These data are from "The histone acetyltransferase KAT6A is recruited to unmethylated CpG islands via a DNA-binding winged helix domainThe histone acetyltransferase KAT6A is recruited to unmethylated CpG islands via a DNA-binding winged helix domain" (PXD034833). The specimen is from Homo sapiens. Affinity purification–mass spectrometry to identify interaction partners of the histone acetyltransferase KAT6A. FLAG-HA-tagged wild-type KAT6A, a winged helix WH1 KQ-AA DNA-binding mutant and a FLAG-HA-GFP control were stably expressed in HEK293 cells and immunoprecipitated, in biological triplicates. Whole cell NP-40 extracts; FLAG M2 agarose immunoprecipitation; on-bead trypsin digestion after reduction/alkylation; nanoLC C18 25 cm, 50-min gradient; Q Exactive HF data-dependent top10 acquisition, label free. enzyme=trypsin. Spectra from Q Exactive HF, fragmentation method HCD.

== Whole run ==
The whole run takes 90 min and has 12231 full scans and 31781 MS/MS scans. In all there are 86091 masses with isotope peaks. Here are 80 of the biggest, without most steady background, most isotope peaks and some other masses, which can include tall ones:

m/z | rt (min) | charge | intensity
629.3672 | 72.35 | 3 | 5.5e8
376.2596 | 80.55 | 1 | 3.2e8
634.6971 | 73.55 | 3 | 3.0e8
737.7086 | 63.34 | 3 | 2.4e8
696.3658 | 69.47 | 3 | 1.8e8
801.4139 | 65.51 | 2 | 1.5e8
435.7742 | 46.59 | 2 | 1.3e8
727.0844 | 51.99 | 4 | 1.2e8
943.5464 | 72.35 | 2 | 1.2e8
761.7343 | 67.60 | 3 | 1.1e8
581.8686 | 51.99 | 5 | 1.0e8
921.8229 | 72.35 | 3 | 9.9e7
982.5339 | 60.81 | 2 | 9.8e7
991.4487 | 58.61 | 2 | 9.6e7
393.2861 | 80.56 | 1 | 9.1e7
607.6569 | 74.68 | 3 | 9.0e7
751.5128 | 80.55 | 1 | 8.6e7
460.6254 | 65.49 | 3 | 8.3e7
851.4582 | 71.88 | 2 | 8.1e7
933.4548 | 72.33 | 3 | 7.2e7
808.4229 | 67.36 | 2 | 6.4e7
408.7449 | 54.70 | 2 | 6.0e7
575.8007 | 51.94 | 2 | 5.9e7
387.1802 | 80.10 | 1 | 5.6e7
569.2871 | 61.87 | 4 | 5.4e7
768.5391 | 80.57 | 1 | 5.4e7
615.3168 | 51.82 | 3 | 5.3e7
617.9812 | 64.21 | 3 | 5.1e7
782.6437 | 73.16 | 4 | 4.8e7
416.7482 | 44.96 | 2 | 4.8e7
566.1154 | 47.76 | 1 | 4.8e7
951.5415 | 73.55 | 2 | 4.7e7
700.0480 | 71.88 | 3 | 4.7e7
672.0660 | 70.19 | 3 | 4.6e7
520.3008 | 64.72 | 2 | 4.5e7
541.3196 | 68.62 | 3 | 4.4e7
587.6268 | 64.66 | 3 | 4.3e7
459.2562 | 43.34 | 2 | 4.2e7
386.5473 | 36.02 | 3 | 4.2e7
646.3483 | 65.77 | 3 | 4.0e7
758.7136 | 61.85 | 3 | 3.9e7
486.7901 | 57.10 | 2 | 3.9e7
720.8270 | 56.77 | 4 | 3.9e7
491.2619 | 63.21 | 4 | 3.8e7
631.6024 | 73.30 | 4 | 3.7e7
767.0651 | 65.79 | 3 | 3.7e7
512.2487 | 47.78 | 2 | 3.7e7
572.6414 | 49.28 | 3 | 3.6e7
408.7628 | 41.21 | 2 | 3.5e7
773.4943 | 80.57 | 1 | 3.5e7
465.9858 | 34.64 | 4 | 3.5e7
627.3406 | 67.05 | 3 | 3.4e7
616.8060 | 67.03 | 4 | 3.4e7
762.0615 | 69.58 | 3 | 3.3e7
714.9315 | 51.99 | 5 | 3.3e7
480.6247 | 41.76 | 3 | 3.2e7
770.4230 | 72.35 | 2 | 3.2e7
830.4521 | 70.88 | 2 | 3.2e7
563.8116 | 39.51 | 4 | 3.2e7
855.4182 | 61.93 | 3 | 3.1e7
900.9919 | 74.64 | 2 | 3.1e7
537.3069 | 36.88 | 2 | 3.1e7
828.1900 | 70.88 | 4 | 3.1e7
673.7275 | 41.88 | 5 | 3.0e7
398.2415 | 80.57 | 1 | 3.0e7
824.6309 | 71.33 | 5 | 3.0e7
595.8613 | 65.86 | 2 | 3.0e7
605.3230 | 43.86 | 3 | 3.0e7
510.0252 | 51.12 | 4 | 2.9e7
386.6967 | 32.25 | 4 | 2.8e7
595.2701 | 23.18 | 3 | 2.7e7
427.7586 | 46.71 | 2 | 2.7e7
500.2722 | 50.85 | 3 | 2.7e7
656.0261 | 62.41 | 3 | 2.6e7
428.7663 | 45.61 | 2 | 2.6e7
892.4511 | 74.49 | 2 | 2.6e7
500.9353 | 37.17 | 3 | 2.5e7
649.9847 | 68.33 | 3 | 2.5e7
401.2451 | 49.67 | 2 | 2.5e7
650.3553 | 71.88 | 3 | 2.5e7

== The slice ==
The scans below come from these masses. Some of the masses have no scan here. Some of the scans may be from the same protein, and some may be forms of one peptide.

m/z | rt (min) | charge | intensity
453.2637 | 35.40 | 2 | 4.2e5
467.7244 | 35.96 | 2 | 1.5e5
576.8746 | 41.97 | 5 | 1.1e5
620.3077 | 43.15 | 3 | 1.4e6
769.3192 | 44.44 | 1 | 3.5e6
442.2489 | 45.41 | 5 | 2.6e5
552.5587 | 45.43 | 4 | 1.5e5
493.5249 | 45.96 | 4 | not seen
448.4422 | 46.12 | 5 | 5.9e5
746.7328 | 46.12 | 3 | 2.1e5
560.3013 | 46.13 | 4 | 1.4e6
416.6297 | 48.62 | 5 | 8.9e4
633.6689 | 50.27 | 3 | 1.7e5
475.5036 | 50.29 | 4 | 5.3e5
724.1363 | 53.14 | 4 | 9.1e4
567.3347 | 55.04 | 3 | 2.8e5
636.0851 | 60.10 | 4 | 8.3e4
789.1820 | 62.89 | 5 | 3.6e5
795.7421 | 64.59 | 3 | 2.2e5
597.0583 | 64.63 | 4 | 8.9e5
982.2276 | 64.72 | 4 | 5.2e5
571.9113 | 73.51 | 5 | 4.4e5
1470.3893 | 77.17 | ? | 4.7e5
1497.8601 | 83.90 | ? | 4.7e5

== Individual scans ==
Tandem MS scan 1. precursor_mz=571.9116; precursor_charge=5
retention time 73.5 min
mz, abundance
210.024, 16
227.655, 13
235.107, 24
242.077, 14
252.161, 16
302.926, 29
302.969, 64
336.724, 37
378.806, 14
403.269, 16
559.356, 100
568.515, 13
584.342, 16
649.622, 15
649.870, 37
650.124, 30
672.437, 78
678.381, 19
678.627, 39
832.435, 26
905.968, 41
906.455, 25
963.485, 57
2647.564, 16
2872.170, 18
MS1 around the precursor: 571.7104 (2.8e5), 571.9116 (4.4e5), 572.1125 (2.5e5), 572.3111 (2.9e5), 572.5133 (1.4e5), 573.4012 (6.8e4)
Suggested sequence: GSDFDC[+57.0215]ELRLLIHQSLAGGIIGVKGAK selected as M+1
Reliability: 60%
Source protein: Heterogeneous nuclear ribonucleoprotein K (HNRNPK, P61978), if the peptide is right
Assigned peaks:
242.08	b(3)-H2O
336.72	y(7)(2+)
403.27	y(4)
559.36	y(6)
672.44	y(7)

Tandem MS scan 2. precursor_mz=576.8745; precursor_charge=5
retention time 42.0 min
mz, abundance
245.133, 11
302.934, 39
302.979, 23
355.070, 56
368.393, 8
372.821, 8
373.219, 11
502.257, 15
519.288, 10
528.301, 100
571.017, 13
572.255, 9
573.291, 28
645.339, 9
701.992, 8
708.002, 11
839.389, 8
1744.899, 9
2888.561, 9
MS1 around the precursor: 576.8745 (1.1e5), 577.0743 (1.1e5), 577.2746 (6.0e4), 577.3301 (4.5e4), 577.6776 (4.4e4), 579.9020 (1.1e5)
Suggested sequence: NRWDETPKTERDTPGHGSGWAETPR
Reliability: 60%
Source protein: Splicing factor 3B subunit 1 (SF3B1, O75533), if the peptide is right
Assigned peaks:
373.22	y(3)
502.26	y(4)
572.26	b(4)
573.29	y(5)
708.00	b(19)(3+)

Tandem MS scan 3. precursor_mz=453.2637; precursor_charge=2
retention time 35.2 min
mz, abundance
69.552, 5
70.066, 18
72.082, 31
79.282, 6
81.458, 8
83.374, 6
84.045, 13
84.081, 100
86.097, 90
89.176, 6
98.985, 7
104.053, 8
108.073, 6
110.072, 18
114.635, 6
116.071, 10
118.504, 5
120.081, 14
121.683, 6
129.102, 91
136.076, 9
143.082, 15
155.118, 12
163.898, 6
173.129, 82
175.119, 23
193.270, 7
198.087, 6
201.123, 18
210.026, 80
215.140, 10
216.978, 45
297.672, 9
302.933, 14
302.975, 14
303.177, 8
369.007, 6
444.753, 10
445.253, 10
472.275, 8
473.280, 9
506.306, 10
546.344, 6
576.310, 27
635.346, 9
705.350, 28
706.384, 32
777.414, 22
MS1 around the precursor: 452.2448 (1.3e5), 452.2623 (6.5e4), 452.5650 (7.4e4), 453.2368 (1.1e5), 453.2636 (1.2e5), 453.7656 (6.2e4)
Suggested sequence: KAAEAFLR
Reliability: 99%
Source protein: Ribosome biogenesis protein BMS1 homolog (BMS1, Q14692)
Assigned peaks:
84.05	imm. E-H2O
84.08	imm. K-NH3
86.10	imm. L/I
120.08	imm. F
175.12	y(1)
444.75	parent-NH3(2+)
445.25	parent-NH3(2+) iso1
506.31	y(4)
635.35	y(5)
706.38	y(6)
777.41	y(7)

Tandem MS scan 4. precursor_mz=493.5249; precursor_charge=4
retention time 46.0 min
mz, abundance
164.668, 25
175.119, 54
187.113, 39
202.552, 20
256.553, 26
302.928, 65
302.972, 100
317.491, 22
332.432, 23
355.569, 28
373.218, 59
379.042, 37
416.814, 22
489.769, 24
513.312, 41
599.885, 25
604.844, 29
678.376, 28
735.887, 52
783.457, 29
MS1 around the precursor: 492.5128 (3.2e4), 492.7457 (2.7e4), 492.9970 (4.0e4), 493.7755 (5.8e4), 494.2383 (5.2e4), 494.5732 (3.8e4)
Suggested sequence: SDAAPRRELVLFDKPTR
Reliability: 90%
Source protein: Divergent protein kinase domain 1B (DIPK1B, Q5VUD6)
Assigned peaks:
175.12	y(1)
187.11	y(3)(2+)
373.22	y(3)
604.84	b(11)(2+)
678.38	b(12)(2+)
735.89	b(13)(2+)

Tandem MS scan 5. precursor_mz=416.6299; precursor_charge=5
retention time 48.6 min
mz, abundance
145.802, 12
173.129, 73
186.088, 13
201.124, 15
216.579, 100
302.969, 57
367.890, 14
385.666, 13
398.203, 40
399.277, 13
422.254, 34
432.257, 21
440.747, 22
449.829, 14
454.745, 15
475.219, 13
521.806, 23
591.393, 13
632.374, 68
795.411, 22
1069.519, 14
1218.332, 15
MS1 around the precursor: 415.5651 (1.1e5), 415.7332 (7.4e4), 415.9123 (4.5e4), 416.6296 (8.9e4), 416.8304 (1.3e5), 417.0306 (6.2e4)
Suggested sequence: IAKTHEDIEAQIREIQGK
Reliability: 60%
Source protein: Splicing factor 3B subunit 1 (SF3B1, O75533), if the peptide is right
Assigned peaks:
398.20	b(7)(2+)
422.25	y(7)(2+)
454.75	b(8)(2+)
521.81	y(9)(2+)
795.41	b(7)

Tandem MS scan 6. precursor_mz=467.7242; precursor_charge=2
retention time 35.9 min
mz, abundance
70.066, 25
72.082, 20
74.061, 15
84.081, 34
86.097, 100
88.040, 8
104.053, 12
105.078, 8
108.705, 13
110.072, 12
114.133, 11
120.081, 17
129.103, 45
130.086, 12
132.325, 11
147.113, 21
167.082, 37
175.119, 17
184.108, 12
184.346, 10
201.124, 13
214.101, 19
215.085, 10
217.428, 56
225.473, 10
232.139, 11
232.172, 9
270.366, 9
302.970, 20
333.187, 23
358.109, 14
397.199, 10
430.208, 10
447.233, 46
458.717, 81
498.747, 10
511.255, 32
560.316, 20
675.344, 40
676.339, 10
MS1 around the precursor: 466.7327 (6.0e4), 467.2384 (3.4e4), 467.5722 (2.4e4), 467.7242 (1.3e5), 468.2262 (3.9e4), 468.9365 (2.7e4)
Suggested sequence: QMDLNTGR
Reliability: 99%
Source protein: Ribosome biogenesis protein BMS1 homolog (BMS1, Q14692)
Assigned peaks:
74.06	imm. T
86.10	imm. L/I
88.04	imm. D
104.05	imm. M
175.12	y(1)
232.14	y(2)
333.19	y(3)
358.11	b(3)-NH3
430.21	y(4)-NH3
447.23	y(4)
458.72	parent-H2O(2+)
560.32	y(5)
675.34	y(6)

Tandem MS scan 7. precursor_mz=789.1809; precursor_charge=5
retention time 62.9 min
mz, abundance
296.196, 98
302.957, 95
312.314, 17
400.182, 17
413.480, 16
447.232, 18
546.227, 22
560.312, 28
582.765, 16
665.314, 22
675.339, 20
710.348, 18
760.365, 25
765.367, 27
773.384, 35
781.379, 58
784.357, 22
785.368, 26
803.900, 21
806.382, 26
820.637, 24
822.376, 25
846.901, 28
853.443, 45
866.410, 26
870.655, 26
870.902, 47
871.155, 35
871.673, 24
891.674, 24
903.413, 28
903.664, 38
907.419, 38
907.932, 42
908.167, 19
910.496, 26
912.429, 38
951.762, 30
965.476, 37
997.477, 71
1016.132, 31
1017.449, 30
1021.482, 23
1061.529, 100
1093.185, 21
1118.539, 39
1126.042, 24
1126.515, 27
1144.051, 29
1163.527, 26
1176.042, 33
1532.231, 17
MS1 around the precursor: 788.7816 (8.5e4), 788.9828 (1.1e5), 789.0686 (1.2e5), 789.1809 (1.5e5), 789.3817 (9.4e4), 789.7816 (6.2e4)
Suggested sequence: VTLFSDSKPLGSEDIDNQGLMMPKEEKQM[+15.9949]DLNTGR selected as M+2
Reliability: 45%
Not ruled out: VTLFSDSKPLGSEDIDNQGLMM[+15.9949]PKEEKQMDLNTGR selected as M+2 (40%)
Source protein: Ribosome biogenesis protein BMS1 homolog (BMS1, Q14692)
Assigned peaks, assuming the first:
296.20	b(3)-H2O
447.23	y(4)
560.31	y(5)
665.31	y(17)(3+)
675.34	y(6)
781.38	y(13)(2+)
784.36	y(20)(3+)
785.37	parent-NH3(5+)
822.38	y(7)
846.90	y(14)(2+)
903.41	y(23)(3+)
912.43	y(15)(2+)
965.48	b(18)-NH3(2+)
997.48	y(17)(2+)
1021.48	y(27)(3+)
1061.53	y(18)(2+)
1093.19	y(29)(3+)
1118.54	y(19)(2+)
1176.04	y(20)(2+)

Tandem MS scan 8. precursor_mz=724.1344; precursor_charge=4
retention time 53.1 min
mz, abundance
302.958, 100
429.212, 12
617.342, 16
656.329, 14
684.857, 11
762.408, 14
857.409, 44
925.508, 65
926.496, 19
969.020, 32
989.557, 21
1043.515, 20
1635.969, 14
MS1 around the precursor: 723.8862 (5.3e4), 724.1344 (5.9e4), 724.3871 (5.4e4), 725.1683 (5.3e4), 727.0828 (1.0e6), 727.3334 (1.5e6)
Suggested sequence: SVRPTDSNVSPAISIHEIGAVGATKTER selected as M+1
Reliability: 90%
Source protein: Phosphorylase b kinase regulatory subunit alpha, skeletal muscle isoform (PHKA1, P46020)
Assigned peaks:
429.21	b(8)(2+)
617.34	y(18)(3+)
656.33	b(6)
684.86	y(13)(2+)
762.41	y(7)
857.41	b(8)
925.51	y(18)(2+)
969.02	y(19)(2+)
989.56	y(10)
1043.52	b(10)

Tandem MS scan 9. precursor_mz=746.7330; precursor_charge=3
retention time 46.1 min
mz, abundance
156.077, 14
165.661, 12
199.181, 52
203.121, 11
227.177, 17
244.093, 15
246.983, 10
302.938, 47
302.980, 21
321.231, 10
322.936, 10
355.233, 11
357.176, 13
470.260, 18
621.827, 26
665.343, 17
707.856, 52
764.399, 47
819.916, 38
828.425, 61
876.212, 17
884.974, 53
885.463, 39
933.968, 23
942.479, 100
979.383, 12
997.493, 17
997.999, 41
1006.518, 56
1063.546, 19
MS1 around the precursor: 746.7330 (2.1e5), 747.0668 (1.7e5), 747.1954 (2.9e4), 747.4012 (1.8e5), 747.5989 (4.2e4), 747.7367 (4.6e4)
Suggested sequence: LLQDLQLGDEEDARKRNPK
Reliability: 90%
Source protein: Ribosome biogenesis protein BMS1 homolog (BMS1, Q14692)
Assigned peaks:
199.18	a(2)
227.18	b(2)
244.09	int(QD)
355.23	b(3)
357.18	int(LQD)
470.26	b(4)
621.83	y(10)(2+)
707.86	y(12)(2+)
764.40	y(13)(2+)
819.92	y(14)-NH3(2+)
828.43	y(14)(2+)
884.97	y(15)(2+)
933.97	y(16)-NH3(2+)
942.48	y(16)(2+)
997.49	y(17)-H2O(2+)
998.00	b(17)(2+)
1006.52	y(17)(2+)

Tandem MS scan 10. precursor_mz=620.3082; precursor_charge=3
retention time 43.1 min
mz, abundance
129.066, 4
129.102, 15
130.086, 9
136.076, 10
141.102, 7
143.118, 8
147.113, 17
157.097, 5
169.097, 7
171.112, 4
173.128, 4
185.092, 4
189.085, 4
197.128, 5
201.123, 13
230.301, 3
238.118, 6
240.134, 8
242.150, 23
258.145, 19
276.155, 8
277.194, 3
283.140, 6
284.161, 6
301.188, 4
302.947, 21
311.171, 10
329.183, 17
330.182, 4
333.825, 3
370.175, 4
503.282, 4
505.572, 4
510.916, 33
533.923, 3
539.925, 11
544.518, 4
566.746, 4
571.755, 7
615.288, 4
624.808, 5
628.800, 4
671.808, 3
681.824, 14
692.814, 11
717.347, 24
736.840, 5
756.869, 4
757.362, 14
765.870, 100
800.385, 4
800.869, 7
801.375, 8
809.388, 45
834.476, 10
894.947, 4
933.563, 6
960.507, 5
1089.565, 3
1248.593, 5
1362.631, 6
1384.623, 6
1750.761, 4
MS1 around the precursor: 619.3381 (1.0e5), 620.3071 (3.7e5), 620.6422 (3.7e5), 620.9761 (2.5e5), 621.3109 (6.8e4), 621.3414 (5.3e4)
Suggested sequence: AGLSPANC[+57.0215]QSDRVNLEK
Reliability: 99%
Source protein: Ribosome biogenesis protein BMS1 homolog (BMS1, Q14692)
Assigned peaks:
129.07	b(2)
129.10	y(1)-H2O
130.09	y(1)-NH3
141.10	int(PA-CO)
143.12	int(GL-CO)
147.11	y(1)
157.10	int(SP-CO)
169.10	int(PA)
171.11	int(GL)
173.13	int(LS-CO)
185.09	int(SP)
201.12	int(LS)
242.15	b(3)
258.15	y(2)-H2O
276.16	y(2)
283.14	int(PAN)
301.19	a(4)
311.17	b(4)-H2O
329.18	b(4)
370.18	int(SPAN)
503.28	y(4)
539.93	y(14)(3+)
624.81	y(10)(2+)
681.82	y(11)(2+)
717.35	y(12)(2+)
756.87	y(13)-H2O(2+)
757.36	y(13)-NH3(2+)
765.87	y(13)(2+)
800.39	y(14)-H2O(2+)
800.87	y(14)-NH3(2+)
801.38	y(14)-NH3(2+) iso1
809.39	y(14)(2+)
960.51	y(8)
1248.59	y(10)
1362.63	y(11)

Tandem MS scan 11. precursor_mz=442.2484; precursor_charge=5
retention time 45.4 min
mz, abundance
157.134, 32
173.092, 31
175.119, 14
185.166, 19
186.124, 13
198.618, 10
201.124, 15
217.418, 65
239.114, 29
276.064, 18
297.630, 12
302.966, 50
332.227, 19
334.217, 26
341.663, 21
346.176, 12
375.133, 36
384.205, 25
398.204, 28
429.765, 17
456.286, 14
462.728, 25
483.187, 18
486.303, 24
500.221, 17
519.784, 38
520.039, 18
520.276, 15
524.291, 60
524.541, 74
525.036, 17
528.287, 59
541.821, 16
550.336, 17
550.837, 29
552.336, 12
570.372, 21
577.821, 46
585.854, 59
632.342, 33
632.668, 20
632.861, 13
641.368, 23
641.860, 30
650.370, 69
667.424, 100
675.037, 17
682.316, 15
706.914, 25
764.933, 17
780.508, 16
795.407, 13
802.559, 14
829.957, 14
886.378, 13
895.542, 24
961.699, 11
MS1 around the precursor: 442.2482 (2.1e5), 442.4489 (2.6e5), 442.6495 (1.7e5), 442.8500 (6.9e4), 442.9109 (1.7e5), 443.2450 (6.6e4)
Suggested sequence: IAKTHEDIEAQIREIQGKK
Reliability: 99%
Source protein: Splicing factor 3B subunit 1 (SF3B1, O75533)
Assigned peaks:
157.13	a(2)
332.23	y(3)
398.20	b(7)(2+)
429.77	y(7)(2+)
483.19	int(THED)
486.30	y(8)(2+)
541.82	y(9)-NH3(2+)
550.34	y(9)(2+)
585.85	y(10)(2+)
632.34	y(16)(3+)
641.37	y(11)-H2O(2+)
641.86	y(11)-NH3(2+)
650.37	y(11)(2+)
675.04	y(17)(3+)
706.91	y(12)(2+)
795.41	b(7)
Likely also present: TAVC[+57.0215]DIPPRGLK (3+), giving b(2) 173.09, y(5) 570.37, y(6) 667.42, y(7) 780.51, y(8) 895.54

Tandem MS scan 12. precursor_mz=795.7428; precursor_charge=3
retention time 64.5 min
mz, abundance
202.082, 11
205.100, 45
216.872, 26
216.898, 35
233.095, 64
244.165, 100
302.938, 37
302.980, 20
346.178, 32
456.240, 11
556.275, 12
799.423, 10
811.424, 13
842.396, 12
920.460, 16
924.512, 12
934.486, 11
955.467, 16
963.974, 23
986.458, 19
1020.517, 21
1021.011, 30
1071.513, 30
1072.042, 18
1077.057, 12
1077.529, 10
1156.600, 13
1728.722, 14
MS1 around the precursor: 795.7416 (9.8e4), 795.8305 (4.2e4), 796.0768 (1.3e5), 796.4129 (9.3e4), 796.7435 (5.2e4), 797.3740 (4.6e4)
Suggested sequence: TMIISPERLDPFADGGKTPDPK
Reliability: 90%
Source protein: Splicing factor 3B subunit 1 (SF3B1, O75533)
Assigned peaks:
205.10	a(2)
233.10	b(2)
244.17	y(2)
346.18	b(3)
456.24	y(4)
799.42	y(8)
842.40	b(16)-NH3(2+)
920.46	y(17)(2+)
955.47	y(18)-NH3(2+)
963.97	y(18)(2+)
1020.52	y(19)(2+)
1021.01	y(19)(2+) iso1
1071.51	b(20)(2+)
1077.06	y(20)(2+)
1156.60	b(10)

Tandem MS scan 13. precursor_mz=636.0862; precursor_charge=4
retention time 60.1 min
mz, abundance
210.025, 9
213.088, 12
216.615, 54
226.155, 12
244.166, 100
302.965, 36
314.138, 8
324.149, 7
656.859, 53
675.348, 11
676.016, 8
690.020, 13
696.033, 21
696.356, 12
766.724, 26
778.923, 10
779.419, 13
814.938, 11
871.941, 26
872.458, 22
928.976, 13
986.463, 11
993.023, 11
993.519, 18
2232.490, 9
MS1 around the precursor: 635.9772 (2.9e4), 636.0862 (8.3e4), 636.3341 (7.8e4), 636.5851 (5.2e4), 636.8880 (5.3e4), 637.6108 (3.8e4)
Suggested sequence: RTMIISPERLDPFADGGKTPDPK
Reliability: 90%
Source protein: Splicing factor 3B subunit 1 (SF3B1, O75533)
Assigned peaks:
213.09	int(DP)
226.16	y(2)-H2O
244.17	y(2)
314.14	int(SPE)
656.86	b(11)(2+)
696.03	b(19)(3+)
766.72	b(21)(3+)
778.92	b(13)(2+)
779.42	b(13)(2+) iso1
871.94	b(15)(2+)
928.98	b(17)(2+)
993.02	b(18)(2+)
993.52	b(18)(2+) iso1

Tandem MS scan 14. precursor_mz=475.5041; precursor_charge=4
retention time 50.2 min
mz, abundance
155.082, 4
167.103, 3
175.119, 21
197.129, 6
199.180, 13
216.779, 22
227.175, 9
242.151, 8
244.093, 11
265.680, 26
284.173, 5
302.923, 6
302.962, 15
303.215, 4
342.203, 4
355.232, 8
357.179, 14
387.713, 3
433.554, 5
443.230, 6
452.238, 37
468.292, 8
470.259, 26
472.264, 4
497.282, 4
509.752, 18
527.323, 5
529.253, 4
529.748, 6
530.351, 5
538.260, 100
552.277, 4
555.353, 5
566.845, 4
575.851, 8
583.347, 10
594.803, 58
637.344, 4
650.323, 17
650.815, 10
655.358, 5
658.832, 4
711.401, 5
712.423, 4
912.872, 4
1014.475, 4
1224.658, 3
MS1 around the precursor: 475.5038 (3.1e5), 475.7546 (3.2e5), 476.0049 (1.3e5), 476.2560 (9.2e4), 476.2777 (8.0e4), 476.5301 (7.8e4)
Against scan 9, the neutral mass is about 339.19 Da lighter. Recurring here: scan 9's b(2), b(3) and b(4). Moved by the same mass, divided by the ion's charge: scan 9's y(10)(2+) to 452.24 (y(7)(2+) here), y(12)(2+) to 538.26 (y(9)(2+) here), y(13)(2+) to 594.80 (y(10)(2+) here), y(14)(2+) to 658.83 (y(11)(2+) here).
Suggested sequence: LLQDLQLGDEEDARKR
Reliability: 99%
Source protein: Ribosome biogenesis protein BMS1 homolog (BMS1, Q14692)
Assigned peaks:
175.12	y(1)
199.18	a(2)
227.18	b(2)
242.15	int(LQ)
244.09	int(QD)
265.68	y(4)(2+)
303.22	y(2)
355.23	b(3)
357.18	int(LQD)
387.71	y(6)(2+)
443.23	y(7)-H2O(2+)
452.24	y(7)(2+)
470.26	b(4)
509.75	y(8)(2+)
529.25	y(9)-H2O(2+)
529.75	y(9)-NH3(2+)
530.35	y(4)
538.26	y(9)(2+)
555.35	a(5)
583.35	b(5)
594.80	y(10)(2+)
650.32	y(11)-NH3(2+)
658.83	y(11)(2+)
711.40	b(6)

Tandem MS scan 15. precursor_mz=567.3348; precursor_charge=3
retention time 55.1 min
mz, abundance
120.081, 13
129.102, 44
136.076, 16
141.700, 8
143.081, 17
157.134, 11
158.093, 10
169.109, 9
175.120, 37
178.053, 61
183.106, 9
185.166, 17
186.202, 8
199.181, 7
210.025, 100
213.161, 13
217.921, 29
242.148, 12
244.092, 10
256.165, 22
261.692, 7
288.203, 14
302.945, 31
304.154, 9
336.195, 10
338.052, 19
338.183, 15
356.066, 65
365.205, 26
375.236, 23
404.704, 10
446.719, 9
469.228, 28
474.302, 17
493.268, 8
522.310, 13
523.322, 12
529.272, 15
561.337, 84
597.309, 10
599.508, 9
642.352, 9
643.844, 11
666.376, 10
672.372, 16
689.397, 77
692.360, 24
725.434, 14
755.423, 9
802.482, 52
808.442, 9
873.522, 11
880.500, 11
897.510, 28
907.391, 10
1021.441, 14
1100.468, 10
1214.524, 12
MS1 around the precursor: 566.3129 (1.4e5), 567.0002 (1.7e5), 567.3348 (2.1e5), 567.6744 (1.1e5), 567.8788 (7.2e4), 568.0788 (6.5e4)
Suggested sequence: AALLKNNTALQSVSLR selected as M+1
Reliability: 99%
Source protein: Rho guanine nucleotide exchange factor 2 (ARHGEF2, Q92974)
Assigned peaks:
143.08	b(2)
158.09	y(1)-NH3
175.12	y(1)
256.17	b(3)
288.20	y(2)
336.20	y(6)-H2O(2+)
375.24	y(3)
474.30	y(4)
561.34	y(5)
672.37	y(6)-NH3
689.40	y(6)
725.43	b(7)
802.48	y(7)
873.52	y(8)
880.50	b(9)-NH3
897.51	b(9)

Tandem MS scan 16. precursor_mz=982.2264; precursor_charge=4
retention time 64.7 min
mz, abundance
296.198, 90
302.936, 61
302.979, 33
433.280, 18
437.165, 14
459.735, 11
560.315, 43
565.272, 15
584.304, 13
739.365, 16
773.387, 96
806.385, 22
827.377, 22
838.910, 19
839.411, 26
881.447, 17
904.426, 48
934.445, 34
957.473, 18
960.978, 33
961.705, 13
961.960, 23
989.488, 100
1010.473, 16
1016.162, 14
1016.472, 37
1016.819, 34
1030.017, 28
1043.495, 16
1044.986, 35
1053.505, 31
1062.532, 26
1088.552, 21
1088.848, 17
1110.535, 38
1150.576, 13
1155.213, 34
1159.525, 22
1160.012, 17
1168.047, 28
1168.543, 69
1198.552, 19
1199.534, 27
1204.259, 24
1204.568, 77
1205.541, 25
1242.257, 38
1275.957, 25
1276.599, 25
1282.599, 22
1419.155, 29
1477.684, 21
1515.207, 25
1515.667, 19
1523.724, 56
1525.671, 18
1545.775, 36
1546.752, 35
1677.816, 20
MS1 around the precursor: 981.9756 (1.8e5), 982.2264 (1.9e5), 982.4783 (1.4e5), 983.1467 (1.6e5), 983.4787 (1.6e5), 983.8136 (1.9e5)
Suggested sequence: VTLFSDSKPLGSEDIDNQGLMMPKEEKQMDLNTGR selected as M+2
Reliability: 85%
Source protein: Ribosome biogenesis protein BMS1 homolog (BMS1, Q14692)
Assigned peaks:
296.20	b(3)-H2O
437.17	int(FSDS)
560.32	y(5)
773.39	y(13)(2+)
806.39	y(7)
838.91	y(14)(2+)
839.41	y(14)(2+) iso1
904.43	y(15)(2+)
934.45	y(8)
960.98	y(16)(2+)
989.49	y(17)(2+)
1016.16	y(27)(3+)
1044.99	y(18)-NH3(2+)
1053.51	y(18)(2+)
1062.53	y(9)
1110.54	y(19)(2+)
1155.21	y(31)(3+)
1159.53	y(20)-NH3(2+)
1168.05	y(20)(2+)
1168.54	y(20)(2+) iso1
1515.21	y(27)-NH3(2+)
1523.72	y(27)(2+)
1545.78	y(13)

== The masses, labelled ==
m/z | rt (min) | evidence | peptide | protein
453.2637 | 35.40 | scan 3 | KAAEAFLR | BMS1
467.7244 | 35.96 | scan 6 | QMDLNTGR | BMS1
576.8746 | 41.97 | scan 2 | NRWDETPKTERDTPGHGSGWAETPR (uncertain) | SF3B1, if the peptide is right
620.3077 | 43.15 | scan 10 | AGLSPANC[+57.0215]QSDRVNLEK | BMS1
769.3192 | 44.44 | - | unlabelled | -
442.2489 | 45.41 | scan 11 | IAKTHEDIEAQIREIQGKK | SF3B1
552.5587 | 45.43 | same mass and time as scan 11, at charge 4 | IAKTHEDIEAQIREIQGKK | SF3B1
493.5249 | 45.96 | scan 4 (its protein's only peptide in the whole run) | SDAAPRRELVLFDKPTR | DIPK1B (rests on one peptide)
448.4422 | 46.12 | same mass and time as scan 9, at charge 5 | LLQDLQLGDEEDARKRNPK | BMS1
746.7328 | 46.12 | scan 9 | LLQDLQLGDEEDARKRNPK | BMS1
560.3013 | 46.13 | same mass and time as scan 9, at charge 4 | LLQDLQLGDEEDARKRNPK | BMS1
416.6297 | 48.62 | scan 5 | IAKTHEDIEAQIREIQGK (uncertain) | SF3B1, if the peptide is right
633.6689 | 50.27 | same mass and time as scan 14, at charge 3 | LLQDLQLGDEEDARKR | BMS1
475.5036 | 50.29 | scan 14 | LLQDLQLGDEEDARKR | BMS1
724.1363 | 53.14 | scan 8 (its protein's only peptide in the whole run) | SVRPTDSNVSPAISIHEIGAVGATKTER selected as M+1 | PHKA1 (rests on one peptide)
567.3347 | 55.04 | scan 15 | AALLKNNTALQSVSLR selected as M+1 | ARHGEF2
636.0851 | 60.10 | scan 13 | RTMIISPERLDPFADGGKTPDPK | SF3B1
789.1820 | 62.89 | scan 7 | VTLFSDSKPLGSEDIDNQGLMMPKEEKQM[+15.9949]DLNTGR selected as M+2 (site uncertain) | BMS1
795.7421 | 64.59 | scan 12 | TMIISPERLDPFADGGKTPDPK | SF3B1
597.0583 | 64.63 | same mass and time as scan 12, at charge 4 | TMIISPERLDPFADGGKTPDPK | SF3B1
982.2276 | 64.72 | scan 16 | VTLFSDSKPLGSEDIDNQGLMMPKEEKQMDLNTGR selected as M+2 | BMS1
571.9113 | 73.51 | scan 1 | GSDFDC[+57.0215]ELRLLIHQSLAGGIIGVKGAK selected as M+1 (uncertain) | HNRNPK, if the peptide is right
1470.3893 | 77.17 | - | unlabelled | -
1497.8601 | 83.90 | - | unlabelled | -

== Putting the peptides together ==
- Scans 3, 6, 7, 9, 10, 14 and 16: 6 peptides of Ribosome biogenesis protein BMS1 homolog (BMS1, Q14692). These scans cover residues 25-43, 392-426, 549-565 and 674-681 of its 1282 residues.
- Scans 11, 12 and 13: 3 peptides of Splicing factor 3B subunit 1 (SF3B1, O75533). These scans cover residues 4-22 and 124-146 of its 1304 residues. Scans 2 and 5 may belong here too.